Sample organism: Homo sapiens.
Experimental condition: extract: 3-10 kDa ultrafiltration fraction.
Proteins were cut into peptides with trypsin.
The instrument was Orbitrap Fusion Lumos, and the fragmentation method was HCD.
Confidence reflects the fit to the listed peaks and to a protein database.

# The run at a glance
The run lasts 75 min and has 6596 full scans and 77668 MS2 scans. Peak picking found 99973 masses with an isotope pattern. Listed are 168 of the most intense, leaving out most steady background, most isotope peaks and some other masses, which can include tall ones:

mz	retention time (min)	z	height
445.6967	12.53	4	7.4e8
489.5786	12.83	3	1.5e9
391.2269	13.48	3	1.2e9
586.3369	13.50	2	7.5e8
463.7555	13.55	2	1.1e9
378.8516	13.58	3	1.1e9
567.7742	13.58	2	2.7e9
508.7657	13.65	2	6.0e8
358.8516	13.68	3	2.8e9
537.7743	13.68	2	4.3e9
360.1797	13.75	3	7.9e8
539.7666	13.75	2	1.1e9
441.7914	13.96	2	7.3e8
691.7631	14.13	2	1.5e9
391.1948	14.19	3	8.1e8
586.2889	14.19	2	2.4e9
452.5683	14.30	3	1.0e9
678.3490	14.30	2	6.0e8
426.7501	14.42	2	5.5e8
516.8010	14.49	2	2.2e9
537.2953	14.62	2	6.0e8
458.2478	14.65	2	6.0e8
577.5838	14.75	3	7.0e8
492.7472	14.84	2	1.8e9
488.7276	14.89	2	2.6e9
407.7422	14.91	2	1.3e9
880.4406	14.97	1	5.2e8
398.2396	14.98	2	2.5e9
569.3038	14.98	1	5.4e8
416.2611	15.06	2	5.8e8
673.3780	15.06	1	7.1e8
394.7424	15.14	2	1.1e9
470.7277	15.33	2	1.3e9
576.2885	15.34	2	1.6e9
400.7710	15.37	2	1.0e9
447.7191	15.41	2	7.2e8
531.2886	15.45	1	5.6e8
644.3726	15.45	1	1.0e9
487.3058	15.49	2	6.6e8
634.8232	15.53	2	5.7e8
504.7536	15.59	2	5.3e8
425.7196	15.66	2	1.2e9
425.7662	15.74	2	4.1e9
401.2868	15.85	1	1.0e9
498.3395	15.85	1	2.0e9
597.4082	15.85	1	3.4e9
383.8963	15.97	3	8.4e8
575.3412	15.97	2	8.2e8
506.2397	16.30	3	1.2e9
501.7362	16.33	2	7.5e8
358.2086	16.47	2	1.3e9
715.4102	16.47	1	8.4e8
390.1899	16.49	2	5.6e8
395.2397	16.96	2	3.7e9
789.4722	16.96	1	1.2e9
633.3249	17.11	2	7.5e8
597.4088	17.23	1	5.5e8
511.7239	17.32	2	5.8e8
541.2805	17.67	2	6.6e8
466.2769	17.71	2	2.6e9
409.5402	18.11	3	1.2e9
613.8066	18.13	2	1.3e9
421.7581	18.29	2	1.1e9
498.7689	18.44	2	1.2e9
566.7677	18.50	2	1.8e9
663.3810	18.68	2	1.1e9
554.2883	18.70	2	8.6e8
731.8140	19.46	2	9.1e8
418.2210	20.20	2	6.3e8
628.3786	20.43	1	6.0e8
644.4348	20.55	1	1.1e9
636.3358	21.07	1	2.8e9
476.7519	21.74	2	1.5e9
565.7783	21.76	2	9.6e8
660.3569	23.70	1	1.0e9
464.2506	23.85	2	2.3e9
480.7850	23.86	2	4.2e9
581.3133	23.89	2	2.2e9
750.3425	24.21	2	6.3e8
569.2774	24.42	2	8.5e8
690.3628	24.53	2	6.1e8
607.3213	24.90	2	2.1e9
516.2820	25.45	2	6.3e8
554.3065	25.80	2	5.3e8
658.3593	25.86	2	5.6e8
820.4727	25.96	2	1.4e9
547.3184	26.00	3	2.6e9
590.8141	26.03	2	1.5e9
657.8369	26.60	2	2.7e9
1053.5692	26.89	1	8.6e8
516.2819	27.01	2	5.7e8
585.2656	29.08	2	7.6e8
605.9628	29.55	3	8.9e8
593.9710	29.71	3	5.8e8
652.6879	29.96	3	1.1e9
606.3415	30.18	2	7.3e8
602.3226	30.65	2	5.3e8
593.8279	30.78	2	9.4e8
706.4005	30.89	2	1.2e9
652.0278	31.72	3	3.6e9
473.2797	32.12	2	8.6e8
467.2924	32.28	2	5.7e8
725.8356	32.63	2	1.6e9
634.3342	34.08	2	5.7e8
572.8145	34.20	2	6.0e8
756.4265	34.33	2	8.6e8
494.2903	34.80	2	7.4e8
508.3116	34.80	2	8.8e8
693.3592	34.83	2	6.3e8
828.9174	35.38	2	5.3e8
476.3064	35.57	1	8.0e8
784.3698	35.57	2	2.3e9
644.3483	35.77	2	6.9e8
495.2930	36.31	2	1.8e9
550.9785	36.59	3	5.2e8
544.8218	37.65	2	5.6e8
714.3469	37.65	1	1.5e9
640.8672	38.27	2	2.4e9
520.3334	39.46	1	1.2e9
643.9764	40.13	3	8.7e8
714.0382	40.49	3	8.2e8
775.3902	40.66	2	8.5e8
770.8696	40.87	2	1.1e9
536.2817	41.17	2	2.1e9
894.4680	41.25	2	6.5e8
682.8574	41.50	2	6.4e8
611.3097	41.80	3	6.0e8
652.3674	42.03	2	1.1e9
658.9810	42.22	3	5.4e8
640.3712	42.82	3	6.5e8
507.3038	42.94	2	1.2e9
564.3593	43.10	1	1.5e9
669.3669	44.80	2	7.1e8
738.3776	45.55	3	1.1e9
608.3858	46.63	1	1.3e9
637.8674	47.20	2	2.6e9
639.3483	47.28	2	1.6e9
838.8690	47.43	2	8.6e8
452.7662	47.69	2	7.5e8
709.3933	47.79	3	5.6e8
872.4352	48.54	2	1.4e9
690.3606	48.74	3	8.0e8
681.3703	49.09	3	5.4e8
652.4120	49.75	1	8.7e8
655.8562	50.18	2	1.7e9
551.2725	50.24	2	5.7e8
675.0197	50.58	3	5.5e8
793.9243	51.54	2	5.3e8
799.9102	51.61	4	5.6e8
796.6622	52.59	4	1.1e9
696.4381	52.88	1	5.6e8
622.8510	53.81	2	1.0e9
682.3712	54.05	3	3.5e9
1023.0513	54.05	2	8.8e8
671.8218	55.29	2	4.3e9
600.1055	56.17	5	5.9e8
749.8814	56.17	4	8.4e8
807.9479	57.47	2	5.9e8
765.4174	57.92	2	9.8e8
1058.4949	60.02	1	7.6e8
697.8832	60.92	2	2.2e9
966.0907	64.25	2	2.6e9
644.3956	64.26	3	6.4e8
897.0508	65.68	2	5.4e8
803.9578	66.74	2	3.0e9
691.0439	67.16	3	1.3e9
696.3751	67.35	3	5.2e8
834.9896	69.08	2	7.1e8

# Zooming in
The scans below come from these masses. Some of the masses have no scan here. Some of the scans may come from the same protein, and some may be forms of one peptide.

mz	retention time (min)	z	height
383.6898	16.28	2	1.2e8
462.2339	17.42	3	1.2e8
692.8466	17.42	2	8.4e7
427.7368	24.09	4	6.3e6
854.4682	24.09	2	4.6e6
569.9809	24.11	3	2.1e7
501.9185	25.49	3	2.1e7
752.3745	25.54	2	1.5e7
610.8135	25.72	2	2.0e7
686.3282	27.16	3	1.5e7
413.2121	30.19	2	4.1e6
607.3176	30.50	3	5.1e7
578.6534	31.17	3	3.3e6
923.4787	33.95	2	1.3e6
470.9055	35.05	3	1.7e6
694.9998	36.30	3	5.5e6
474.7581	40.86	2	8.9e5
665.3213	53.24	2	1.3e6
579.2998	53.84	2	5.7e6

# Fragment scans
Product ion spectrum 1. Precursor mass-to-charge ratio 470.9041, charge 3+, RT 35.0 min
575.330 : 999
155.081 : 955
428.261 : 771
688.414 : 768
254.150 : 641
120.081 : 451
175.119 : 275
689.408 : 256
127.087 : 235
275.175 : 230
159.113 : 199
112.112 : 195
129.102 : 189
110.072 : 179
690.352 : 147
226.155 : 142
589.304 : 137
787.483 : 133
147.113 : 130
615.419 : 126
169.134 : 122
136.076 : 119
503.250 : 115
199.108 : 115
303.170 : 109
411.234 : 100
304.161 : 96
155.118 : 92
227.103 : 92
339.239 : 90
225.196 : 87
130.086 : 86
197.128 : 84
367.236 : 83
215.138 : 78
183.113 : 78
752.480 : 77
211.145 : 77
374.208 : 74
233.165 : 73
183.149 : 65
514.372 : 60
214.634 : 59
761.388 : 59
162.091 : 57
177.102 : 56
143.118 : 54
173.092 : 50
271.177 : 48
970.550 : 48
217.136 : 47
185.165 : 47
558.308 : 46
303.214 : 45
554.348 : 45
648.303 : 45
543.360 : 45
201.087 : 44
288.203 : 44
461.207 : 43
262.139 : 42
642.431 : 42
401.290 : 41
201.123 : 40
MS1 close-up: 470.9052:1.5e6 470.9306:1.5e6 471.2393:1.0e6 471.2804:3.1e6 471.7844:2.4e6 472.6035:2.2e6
Peak labels:
m/z 147.113: y1 +K
m/z 303.214: y2 +R
m/z 589.304: y5 +GND
m/z 690.352: y6 +T
m/z 761.388: y7 +A
m/z 303.170: b2 +[+26.0157]-YL
m/z 374.208: b3 +A
m/z 503.250: b4 +E
m/z 129.102: y1-18
m/z 130.086: y1-17
m/z 162.091: a1
m/z 275.175: a2
m/z 120.081: immonium F
m/z 136.076: immonium Y
Sequence: [+26.0157]-YLAEFATGNDRK
Confidence: 0.70
Source protein: 14-3-3 protein epsilon (YWHAE, P62258), if the peptide is right

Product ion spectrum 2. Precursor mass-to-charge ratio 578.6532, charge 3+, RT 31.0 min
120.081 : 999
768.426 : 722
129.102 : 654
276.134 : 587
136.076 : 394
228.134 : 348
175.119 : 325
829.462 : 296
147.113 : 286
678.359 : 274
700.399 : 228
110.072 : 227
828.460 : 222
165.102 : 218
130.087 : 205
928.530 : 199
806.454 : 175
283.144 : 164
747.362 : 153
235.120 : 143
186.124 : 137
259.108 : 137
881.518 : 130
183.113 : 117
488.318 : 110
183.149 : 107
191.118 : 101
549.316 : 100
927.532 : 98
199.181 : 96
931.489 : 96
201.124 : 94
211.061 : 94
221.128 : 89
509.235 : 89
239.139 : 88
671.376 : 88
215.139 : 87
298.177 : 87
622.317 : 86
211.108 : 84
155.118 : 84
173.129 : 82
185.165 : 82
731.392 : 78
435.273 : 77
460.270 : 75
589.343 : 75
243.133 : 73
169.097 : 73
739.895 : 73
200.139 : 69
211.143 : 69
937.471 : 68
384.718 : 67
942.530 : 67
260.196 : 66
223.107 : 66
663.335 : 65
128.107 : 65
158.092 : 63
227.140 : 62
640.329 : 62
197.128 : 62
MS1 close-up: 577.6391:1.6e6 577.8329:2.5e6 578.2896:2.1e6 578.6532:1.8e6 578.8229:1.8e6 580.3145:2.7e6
Peak labels:
m/z 175.119: y1 +R
m/z 435.273: y3 +FI
m/z 549.316: y4 +N
m/z 678.359: y5 +E
m/z 806.454: y6 +K
m/z 460.270: y7^2+ +L
m/z 739.895: y12^2+
m/z 158.092: y1-17
m/z 239.139: b2-17
m/z 120.081: immonium F
Sequence: [+26.0157]-TKELTSELKENFIR
Confidence: 0.65
Source protein: Neutrophil gelatinase-associated lipocalin (LCN2, P80188), if the peptide is right

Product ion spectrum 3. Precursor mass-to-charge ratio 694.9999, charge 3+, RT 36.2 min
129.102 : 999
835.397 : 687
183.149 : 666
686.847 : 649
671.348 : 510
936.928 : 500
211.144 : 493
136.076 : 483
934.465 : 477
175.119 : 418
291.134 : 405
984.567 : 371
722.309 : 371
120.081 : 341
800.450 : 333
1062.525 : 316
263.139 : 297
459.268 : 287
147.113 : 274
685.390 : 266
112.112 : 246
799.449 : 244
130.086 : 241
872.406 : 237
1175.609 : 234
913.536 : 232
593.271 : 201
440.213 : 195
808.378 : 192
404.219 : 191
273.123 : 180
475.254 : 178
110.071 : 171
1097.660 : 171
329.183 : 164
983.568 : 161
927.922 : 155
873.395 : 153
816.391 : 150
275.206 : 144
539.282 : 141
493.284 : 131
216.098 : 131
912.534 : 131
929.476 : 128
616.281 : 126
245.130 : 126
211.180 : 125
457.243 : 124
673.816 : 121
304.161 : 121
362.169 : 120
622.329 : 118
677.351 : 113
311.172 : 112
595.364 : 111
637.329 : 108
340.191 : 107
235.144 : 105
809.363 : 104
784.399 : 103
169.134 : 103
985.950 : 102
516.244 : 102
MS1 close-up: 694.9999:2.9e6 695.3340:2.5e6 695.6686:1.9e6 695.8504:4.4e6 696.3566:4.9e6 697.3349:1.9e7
Peak labels:
m/z 147.113: y1 +K
m/z 275.206: y2 +K
m/z 493.284: y4 +SM
m/z 622.329: y5 +E
m/z 808.378: y13^2+
m/z 872.406: y14^2+ +Q
m/z 936.928: y15^2+ +E
m/z 211.144: b2 +[+26.0157]-LA
m/z 340.191: b3 +E
m/z 539.282: b5 +QA
m/z 616.281: b10^2+
m/z 129.102: y1-18
m/z 130.086: y1-17
m/z 835.397: y7-17
m/z 927.922: y15-18^2+
m/z 112.112: a1
m/z 183.149: a2
m/z 136.076: immonium Y
Sequence: [+26.0157]-LAEQAERYDEMVESMKK
Confidence: 0.80
Source protein: 14-3-3 protein epsilon (YWHAE, P62258), if the peptide is right

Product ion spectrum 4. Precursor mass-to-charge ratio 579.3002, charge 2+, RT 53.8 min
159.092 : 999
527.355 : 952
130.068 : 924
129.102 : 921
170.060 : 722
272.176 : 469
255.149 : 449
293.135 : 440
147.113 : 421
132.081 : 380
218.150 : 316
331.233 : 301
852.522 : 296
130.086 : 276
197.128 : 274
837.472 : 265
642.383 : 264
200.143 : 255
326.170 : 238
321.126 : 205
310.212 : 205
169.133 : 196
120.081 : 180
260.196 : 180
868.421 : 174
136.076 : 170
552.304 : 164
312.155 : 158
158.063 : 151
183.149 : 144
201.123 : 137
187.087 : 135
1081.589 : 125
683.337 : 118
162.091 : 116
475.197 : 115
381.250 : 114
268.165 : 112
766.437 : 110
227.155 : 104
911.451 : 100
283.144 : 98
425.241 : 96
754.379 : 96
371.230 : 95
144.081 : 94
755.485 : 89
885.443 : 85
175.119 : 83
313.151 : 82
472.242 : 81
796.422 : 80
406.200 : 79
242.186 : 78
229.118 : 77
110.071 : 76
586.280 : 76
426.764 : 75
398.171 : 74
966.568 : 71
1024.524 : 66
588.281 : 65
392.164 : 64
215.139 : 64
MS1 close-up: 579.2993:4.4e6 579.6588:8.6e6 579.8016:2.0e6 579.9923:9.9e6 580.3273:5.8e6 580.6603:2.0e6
Peak labels:
m/z 147.113: y1 +K
m/z 260.196: y2 +L
m/z 552.304: y4 +YE
m/z 766.437: y6 +TI
m/z 837.472: y7 +A
m/z 158.063: b1 +[+26.0157]-M
m/z 321.126: b2 +Y
m/z 392.164: b3 +A
m/z 129.102: y1-18
m/z 130.086: y1-17
m/z 242.186: y2-18
m/z 371.230: y3-18
m/z 475.197: b4-18
m/z 588.281: b5-18
m/z 130.068: a1
m/z 293.135: a2
m/z 406.200: int IYE
m/z 136.076: immonium Y
Sequence: [+26.0157]-MYATIYELK
Confidence: 0.90
Source protein: Neutrophil gelatinase-associated lipocalin (LCN2, P80188)

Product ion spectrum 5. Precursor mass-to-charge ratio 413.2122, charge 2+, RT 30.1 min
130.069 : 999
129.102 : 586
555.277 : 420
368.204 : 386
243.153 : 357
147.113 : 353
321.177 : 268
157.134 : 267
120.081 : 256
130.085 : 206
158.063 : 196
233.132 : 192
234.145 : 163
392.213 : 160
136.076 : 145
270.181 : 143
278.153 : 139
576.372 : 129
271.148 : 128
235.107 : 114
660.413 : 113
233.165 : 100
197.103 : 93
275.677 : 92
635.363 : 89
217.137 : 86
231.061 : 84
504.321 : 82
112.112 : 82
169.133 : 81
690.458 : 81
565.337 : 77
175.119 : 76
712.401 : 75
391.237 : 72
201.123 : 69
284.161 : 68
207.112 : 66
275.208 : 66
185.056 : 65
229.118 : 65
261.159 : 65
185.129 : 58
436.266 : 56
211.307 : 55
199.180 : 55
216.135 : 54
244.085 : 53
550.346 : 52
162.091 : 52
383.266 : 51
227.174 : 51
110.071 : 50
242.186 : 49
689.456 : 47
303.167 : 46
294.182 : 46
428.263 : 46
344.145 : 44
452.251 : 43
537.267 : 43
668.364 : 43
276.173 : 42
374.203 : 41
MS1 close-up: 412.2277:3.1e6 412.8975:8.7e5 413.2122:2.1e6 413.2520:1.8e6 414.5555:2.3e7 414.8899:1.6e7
Peak labels:
m/z 147.113: y1 +K
m/z 234.145: y2 +S
m/z 321.177: y3 +S
m/z 392.213: y4 +A
m/z 555.277: y5 +Y
m/z 668.364: y6 +I
m/z 158.063: b1 +[+26.0157]-M
m/z 271.148: b2 +I
m/z 129.102: y1-18
m/z 130.085: y1-17
m/z 216.135: y2-18
m/z 303.167: y3-18
m/z 374.203: y4-18
m/z 537.267: y5-18
m/z 130.069: a1
m/z 243.153: a2
m/z 207.112: int YA-28
m/z 235.107: int YA
m/z 136.076: immonium Y
Sequence: [+26.0157]-MIYASSK
Confidence: 0.90
Source protein: Cofilin-1 (CFL1, P23528) (or a close relative)

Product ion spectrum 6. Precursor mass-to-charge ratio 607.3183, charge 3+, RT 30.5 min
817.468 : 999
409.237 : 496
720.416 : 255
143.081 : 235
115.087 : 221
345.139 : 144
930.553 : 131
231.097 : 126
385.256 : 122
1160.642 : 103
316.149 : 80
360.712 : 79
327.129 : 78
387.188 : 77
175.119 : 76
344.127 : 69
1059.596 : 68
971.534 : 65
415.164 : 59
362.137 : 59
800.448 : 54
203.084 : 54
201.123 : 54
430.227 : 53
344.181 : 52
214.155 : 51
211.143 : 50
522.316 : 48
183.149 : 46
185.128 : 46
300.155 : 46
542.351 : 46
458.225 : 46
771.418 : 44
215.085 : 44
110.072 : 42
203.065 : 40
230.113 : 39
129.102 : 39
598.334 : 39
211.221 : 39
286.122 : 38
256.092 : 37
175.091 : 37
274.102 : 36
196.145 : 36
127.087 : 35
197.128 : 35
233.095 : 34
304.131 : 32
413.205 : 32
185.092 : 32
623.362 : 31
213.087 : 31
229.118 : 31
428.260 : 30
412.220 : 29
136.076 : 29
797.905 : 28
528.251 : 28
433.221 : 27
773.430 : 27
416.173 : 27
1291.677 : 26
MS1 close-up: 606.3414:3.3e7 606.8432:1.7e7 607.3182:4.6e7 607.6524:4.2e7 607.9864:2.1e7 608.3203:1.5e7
Peak labels:
m/z 175.119: y1 +R
m/z 385.256: y3 +PI
m/z 522.316: y4 +H
m/z 623.362: y5 +T
m/z 720.416: y6 +P
m/z 360.712: y6^2+
m/z 817.468: y7 +P
m/z 409.237: y7^2+
m/z 930.553: y8 +L
m/z 1059.596: y9 +E
m/z 1160.642: y10 +T
m/z 1291.677: y11 +M
m/z 143.081: b2 +AA
m/z 230.113: b3 +S
m/z 345.139: b4 +D
m/z 458.225: b5 +I
m/z 800.448: y7-17
m/z 327.129: b4-18
m/z 115.087: a2
m/z 430.227: a5
m/z 175.091: int AM-28
m/z 183.149: int LP-28
m/z 185.128: int IA
m/z 201.123: int DI-28
m/z 203.065: int SD
m/z 203.084: int AM
m/z 211.143: int LP
m/z 213.087: int TE-18
m/z 215.085: int MT-18
m/z 229.118: int DI
m/z 231.097: int TE
m/z 233.095: int MT
m/z 256.092: int ASD-18
m/z 274.102: int ASD
m/z 286.122: int AMT-18
m/z 300.155: int DIA
m/z 304.131: int AMT
m/z 316.149: int SDI
m/z 344.127: int MTE-18
m/z 344.181: int TEL
m/z 362.137: int MTE
m/z 387.188: int ASDI
m/z 433.221: int PPTH
m/z 110.072: immonium H
Sequence: AASDIAMTELPPTHPIR
Confidence: 0.99
Source protein: 14-3-3 protein epsilon (YWHAE, P62258)

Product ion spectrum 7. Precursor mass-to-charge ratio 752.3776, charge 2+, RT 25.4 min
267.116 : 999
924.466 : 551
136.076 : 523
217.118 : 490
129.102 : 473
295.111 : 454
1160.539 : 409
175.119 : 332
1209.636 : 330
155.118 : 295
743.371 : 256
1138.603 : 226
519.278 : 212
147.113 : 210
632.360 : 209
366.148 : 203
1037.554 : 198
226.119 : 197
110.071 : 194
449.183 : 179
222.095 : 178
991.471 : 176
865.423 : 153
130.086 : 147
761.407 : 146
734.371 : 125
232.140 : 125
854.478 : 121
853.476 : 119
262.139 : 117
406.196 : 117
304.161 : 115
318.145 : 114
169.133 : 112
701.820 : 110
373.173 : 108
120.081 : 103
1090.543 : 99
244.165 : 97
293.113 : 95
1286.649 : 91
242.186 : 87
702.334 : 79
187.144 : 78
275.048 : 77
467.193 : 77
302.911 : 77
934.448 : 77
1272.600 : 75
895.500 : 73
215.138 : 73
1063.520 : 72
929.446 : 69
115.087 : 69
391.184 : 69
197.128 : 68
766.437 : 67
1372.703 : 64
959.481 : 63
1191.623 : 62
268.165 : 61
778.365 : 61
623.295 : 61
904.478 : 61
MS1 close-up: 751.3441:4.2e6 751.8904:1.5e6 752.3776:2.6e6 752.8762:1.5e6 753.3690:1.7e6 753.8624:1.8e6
Peak labels:
m/z 147.113: y1 +K
m/z 262.139: y2 +D
m/z 391.184: y3 +E
m/z 519.278: y4 +K
m/z 632.360: y5 +L
m/z 761.407: y6 +E
m/z 924.466: y7 +Y
m/z 1037.554: y8 +I
m/z 1138.603: y9 +T
m/z 1209.636: y10 +A
m/z 1372.703: y11 +Y
m/z 295.111: b2 +MY
m/z 366.148: b3 +A
m/z 467.193: b4 +T
m/z 129.102: y1-18
m/z 130.086: y1-17
m/z 373.173: y3-18
m/z 1191.623: y10-18
m/z 449.183: b4-18
m/z 267.116: a2
m/z 743.371: p-18^2+
m/z 187.144: int TI-28
m/z 197.128: int TI-18
m/z 215.138: int TI
m/z 242.186: int LK
m/z 293.113: int YE
m/z 406.196: int IYE
m/z 136.076: immonium Y
Sequence: MYATIYELKEDK
Confidence: 0.99
Source protein: Neutrophil gelatinase-associated lipocalin (LCN2, P80188)

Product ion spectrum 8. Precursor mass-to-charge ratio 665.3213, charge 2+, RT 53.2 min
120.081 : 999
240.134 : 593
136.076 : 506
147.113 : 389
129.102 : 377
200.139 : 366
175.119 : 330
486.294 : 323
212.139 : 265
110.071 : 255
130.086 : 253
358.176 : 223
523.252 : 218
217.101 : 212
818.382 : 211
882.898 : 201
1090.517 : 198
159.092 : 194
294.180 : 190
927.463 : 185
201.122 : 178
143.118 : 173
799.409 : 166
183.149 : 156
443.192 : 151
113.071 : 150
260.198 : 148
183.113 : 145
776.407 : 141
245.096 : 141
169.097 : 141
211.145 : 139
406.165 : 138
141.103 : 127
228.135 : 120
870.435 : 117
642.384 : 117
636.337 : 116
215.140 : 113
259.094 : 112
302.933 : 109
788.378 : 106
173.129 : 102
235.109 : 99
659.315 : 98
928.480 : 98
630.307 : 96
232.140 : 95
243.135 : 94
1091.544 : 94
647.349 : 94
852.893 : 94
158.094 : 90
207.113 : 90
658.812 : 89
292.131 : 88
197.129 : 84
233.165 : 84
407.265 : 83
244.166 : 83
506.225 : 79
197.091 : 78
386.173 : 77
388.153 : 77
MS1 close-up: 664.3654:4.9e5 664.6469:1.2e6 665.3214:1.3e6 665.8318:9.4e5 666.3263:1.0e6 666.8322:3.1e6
Peak labels:
m/z 147.113: y1 +K
m/z 294.180: y2 +F
m/z 523.252: y4 +ND
m/z 636.337: y5 +I
m/z 799.409: y6 +Y
m/z 870.435: y7 +A
m/z 927.463: y8 +G
m/z 1090.517: y9 +Y
m/z 240.134: b2 +[+26.0157]-VN
m/z 129.102: y1-18
m/z 130.086: y1-17
m/z 506.225: y4-17
m/z 386.173: b3-17
m/z 443.192: b4-17
m/z 212.139: a2
m/z 292.131: int YGA
m/z 120.081: immonium F
m/z 136.076: immonium Y
Sequence: [+26.0157]-VNYGAYINDFK
Confidence: 0.80
Source protein: Beta-galactosidase (GLB1, P16278), if the peptide is right

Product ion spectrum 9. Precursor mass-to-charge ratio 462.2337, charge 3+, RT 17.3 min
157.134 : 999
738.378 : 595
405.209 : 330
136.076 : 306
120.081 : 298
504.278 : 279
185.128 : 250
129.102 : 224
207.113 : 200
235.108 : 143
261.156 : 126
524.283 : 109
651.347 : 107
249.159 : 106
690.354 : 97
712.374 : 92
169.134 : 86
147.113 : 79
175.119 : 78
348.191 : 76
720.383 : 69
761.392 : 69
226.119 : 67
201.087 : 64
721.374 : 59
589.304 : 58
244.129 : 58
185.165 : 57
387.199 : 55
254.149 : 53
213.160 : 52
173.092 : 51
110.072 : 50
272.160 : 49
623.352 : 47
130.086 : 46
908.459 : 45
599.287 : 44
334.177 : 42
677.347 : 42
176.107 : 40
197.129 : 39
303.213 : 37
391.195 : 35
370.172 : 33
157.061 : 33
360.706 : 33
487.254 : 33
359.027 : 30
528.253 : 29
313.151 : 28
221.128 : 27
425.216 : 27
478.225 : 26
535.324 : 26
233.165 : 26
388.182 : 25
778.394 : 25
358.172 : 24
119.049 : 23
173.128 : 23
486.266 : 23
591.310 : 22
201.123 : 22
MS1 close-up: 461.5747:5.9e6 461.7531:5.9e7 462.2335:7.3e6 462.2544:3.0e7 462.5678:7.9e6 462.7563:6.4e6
Peak labels:
m/z 147.113: y1 +K
m/z 303.213: y2 +R
m/z 589.304: y5 +GND
m/z 690.354: y6 +T
m/z 761.392: y7 +A
m/z 908.459: y8 +F
m/z 348.191: b3 +YLA
m/z 129.102: y1-18
m/z 130.086: y1-17
m/z 249.159: a2
m/z 120.081: immonium F
m/z 136.076: immonium Y
Sequence: YLAEFATGNDRK
Confidence: 0.98
Source protein: 14-3-3 protein epsilon (YWHAE, P62258)

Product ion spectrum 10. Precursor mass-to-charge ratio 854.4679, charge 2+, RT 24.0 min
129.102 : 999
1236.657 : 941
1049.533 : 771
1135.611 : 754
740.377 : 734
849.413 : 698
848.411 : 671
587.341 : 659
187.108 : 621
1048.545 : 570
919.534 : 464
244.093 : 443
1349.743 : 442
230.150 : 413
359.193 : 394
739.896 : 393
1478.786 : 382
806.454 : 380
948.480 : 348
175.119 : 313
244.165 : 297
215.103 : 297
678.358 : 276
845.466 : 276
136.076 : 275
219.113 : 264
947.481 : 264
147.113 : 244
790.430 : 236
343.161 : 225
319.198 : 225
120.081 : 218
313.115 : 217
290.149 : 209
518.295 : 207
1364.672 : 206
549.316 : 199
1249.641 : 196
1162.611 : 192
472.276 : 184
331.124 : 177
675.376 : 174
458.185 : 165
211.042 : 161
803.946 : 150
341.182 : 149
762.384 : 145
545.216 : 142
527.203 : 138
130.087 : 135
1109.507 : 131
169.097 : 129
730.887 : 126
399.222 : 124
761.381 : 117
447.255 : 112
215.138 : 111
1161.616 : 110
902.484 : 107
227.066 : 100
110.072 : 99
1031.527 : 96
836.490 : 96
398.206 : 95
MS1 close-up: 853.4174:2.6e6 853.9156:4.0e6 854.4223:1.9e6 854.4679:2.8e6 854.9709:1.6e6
Peak labels:
m/z 175.119: y1 +R
m/z 549.316: y4 +NFI
m/z 678.358: y5 +E
m/z 806.454: y6 +K
m/z 919.534: y7 +L
m/z 1135.611: y9 +SE
m/z 1236.657: y10 +T
m/z 1349.743: y11 +L
m/z 675.376: y11^2+
m/z 1478.786: y12 +E
m/z 739.896: y12^2+
m/z 803.946: y13^2+ +K
m/z 230.150: b2 +TK
m/z 359.193: b3 +E
m/z 472.276: b4 +L
m/z 902.484: b8
m/z 730.887: y12-18^2+
m/z 341.182: b3-18
m/z 845.466: p-18^2+
m/z 120.081: immonium F
Sequence: TKELTSELKENFIR
Confidence: 0.99
Source protein: Neutrophil gelatinase-associated lipocalin (LCN2, P80188)

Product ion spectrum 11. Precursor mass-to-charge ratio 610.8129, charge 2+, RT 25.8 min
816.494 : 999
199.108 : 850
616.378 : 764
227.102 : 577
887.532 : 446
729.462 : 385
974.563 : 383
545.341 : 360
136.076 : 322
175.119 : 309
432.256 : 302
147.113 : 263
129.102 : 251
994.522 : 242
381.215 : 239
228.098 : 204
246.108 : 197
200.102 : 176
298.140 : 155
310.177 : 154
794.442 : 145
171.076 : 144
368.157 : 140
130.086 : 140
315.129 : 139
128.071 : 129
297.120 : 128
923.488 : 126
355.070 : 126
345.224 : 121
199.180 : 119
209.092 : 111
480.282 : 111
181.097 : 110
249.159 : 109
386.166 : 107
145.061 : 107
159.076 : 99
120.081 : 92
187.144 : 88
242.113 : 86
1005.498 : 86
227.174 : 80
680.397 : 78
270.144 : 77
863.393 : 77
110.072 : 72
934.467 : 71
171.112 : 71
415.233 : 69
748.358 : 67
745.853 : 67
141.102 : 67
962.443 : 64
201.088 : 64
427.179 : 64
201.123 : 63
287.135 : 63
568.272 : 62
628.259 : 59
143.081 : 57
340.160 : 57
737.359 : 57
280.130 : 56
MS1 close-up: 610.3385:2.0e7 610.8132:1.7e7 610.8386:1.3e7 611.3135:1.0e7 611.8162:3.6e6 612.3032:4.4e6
Peak labels:
m/z 147.113: y1 +K
m/z 310.177: y2 +Y
m/z 381.215: y3 +A
m/z 480.282: y4 +V
m/z 680.397: y6 +SL
m/z 794.442: y7 +N
m/z 923.488: y8 +E
m/z 994.522: y9 +A
m/z 227.102: b2 +[+26.0157]-EA
m/z 298.140: b3 +A
m/z 427.179: b4 +E
m/z 628.259: b6 +NS
m/z 129.102: y1-18
m/z 130.086: y1-17
m/z 209.092: b2-18
m/z 280.130: b3-18
m/z 128.071: a1
m/z 199.108: a2
m/z 270.144: a3
m/z 297.120: int AEN-18
m/z 315.129: int AEN
m/z 386.166: int AAEN
m/z 136.076: immonium Y
Sequence: [+26.0157]-EAAENSLVAYK
Confidence: 0.85
Source protein: 14-3-3 protein epsilon (YWHAE, P62258)

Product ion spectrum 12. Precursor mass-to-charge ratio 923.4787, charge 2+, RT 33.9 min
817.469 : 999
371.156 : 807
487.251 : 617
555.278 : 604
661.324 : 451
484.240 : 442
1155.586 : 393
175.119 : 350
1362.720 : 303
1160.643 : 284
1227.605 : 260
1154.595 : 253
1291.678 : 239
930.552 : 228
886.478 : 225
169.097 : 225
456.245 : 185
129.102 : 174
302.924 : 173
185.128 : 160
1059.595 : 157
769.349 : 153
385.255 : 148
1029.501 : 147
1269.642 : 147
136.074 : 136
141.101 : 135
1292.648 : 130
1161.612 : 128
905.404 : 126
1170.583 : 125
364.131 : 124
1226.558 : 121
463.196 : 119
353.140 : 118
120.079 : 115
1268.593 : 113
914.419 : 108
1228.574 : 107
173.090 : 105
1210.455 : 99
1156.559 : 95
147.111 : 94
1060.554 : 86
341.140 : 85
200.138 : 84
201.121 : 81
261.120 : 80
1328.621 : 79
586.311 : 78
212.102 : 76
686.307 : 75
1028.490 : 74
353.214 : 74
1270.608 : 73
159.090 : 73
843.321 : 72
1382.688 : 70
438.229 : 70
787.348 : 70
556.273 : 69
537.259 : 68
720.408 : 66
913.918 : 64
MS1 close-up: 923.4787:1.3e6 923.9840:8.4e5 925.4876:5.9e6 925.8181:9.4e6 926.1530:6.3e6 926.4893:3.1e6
Against scan 6, this peptide measures about 26.01 Da heavier. Recurring here: scan 6's y1, y3, y7, y8, y9, y10 and y11. Moved by the same mass: scan 6's b2 to 169.097, b4 to 371.156, b5 to 484.240.
Peak labels:
m/z 175.119: y1 +R
m/z 385.255: y3 +PI
m/z 817.469: y7
m/z 930.552: y8 +L
m/z 1059.595: y9 +E
m/z 1160.643: y10 +T
m/z 1291.678: y11 +M
m/z 1362.720: y12 +A
m/z 169.097: b2 +[+26.0157]-AA
m/z 371.156: b4 +SD
m/z 484.240: b5 +I
m/z 555.278: b6 +A
m/z 1029.501: b10
m/z 769.349: b8-18
m/z 141.101: a2
m/z 456.245: a5
m/z 185.128: int IA
Sequence: [+26.0157]-AASDIAMTELPPTHPIR
Confidence: 0.85
Source protein: 14-3-3 protein epsilon (YWHAE, P62258)

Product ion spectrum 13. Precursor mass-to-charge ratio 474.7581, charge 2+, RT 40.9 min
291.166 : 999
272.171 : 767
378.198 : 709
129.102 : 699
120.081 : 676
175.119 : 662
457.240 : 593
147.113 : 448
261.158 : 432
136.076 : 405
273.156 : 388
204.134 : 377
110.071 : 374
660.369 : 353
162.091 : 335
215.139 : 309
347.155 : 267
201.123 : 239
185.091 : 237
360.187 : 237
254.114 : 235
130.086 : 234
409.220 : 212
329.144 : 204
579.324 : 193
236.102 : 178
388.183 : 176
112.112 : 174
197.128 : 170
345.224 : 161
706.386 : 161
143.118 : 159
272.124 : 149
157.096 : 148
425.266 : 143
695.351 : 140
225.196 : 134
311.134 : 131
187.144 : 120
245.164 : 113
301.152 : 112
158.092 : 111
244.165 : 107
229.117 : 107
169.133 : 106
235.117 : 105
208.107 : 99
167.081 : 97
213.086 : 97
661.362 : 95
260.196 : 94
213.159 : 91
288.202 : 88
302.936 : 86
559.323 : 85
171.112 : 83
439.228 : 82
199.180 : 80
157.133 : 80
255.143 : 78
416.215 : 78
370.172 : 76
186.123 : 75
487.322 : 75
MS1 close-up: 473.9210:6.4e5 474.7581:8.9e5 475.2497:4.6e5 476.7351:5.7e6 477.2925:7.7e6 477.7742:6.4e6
Peak labels:
m/z 147.113: y1 +K
m/z 706.386: y6
m/z 129.102: y1-18
m/z 130.086: y1-17
m/z 215.139: a2
Sequence: [+42.0106]-SLDLVTMK
Confidence: 0.30
Source protein: Septin-11 (SEPTIN11, Q9NVA2) (or a close relative), if the peptide is right

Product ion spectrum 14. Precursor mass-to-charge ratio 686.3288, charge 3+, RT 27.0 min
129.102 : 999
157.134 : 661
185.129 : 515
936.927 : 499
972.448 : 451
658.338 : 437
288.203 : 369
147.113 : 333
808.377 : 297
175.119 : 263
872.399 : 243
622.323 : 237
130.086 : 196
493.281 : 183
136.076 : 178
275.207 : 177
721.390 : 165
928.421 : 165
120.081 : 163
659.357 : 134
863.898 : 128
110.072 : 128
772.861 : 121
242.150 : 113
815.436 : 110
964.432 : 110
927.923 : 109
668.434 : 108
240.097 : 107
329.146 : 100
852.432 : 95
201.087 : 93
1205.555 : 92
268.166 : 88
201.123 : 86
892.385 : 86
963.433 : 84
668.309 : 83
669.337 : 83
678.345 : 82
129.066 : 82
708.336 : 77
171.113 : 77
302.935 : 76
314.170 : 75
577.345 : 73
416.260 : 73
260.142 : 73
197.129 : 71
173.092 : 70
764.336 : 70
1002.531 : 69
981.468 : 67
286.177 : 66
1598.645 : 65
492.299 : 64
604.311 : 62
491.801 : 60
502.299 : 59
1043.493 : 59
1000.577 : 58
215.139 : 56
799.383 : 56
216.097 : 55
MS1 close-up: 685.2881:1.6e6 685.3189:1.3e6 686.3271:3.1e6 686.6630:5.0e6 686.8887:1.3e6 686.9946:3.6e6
Peak labels:
m/z 147.113: y1 +K
m/z 275.207: y2 +K
m/z 493.281: y4 +SM
m/z 622.323: y5 +E
m/z 721.390: y6 +V
m/z 852.432: y7 +M
m/z 981.468: y8 +E
m/z 708.336: y11^2+ +RYD
m/z 772.861: y12^2+ +E
m/z 808.377: y13^2+ +A
m/z 872.399: y14^2+ +Q
m/z 936.927: y15^2+ +E
m/z 972.448: y16^2+ +A
m/z 185.129: b2 +LA
m/z 314.170: b3 +E
m/z 129.102: y1-18
m/z 130.086: y1-17
m/z 604.311: y5-18
m/z 863.898: y14-17^2+
m/z 927.923: y15-18^2+
m/z 928.421: y15-17^2+
m/z 963.433: y16-18^2+
m/z 157.134: a2
m/z 286.177: a3
m/z 173.092: int AE-28
m/z 201.087: int AE
m/z 260.142: int MK
m/z 329.146: int AEQ
m/z 136.076: immonium Y
Sequence: LAEQAERYDEMVESMKK
Confidence: 0.99
Source protein: 14-3-3 protein epsilon (YWHAE, P62258)

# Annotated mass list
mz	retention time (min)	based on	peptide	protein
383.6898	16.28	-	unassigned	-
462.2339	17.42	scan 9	YLAEFATGNDRK	YWHAE
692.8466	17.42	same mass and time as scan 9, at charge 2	YLAEFATGNDRK	YWHAE
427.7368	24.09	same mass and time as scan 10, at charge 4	TKELTSELKENFIR	LCN2
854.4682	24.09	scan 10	TKELTSELKENFIR	LCN2
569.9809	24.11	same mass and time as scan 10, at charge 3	TKELTSELKENFIR	LCN2
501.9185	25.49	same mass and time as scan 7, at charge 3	MYATIYELKEDK	LCN2
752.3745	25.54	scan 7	MYATIYELKEDK	LCN2
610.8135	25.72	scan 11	[+26.0157]-EAAENSLVAYK	YWHAE
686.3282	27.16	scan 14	LAEQAERYDEMVESMKK	YWHAE
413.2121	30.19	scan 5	[+26.0157]-MIYASSK	CFL1 (or a close relative)
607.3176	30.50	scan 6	AASDIAMTELPPTHPIR	YWHAE
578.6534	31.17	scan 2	[+26.0157]-TKELTSELKENFIR (uncertain)	LCN2, if the peptide is right
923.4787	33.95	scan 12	[+26.0157]-AASDIAMTELPPTHPIR	YWHAE
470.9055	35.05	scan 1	[+26.0157]-YLAEFATGNDRK (uncertain)	YWHAE, if the peptide is right
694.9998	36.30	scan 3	[+26.0157]-LAEQAERYDEMVESMKK (uncertain)	YWHAE, if the peptide is right
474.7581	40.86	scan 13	[+42.0106]-SLDLVTMK (only a guess)	SEPTIN11 (or a close relative), if the peptide is right
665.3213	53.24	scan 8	[+26.0157]-VNYGAYINDFK (uncertain)	GLB1, if the peptide is right
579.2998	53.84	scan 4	[+26.0157]-MYATIYELK	LCN2

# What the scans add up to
- Scans 4, 7 and 10: 3 peptides of Neutrophil gelatinase-associated lipocalin (LCN2, P80188). These scans cover residues 71-82 and 161-174 of its 198 residues. Scan 2 may belong here too.
- Scans 6, 9, 11, 12 and 14: 4 peptides of 14-3-3 protein epsilon (YWHAE, P62258). These scans cover residues 13-29 and 131-170 of its 255 residues. Scans 1 and 3 may belong here too.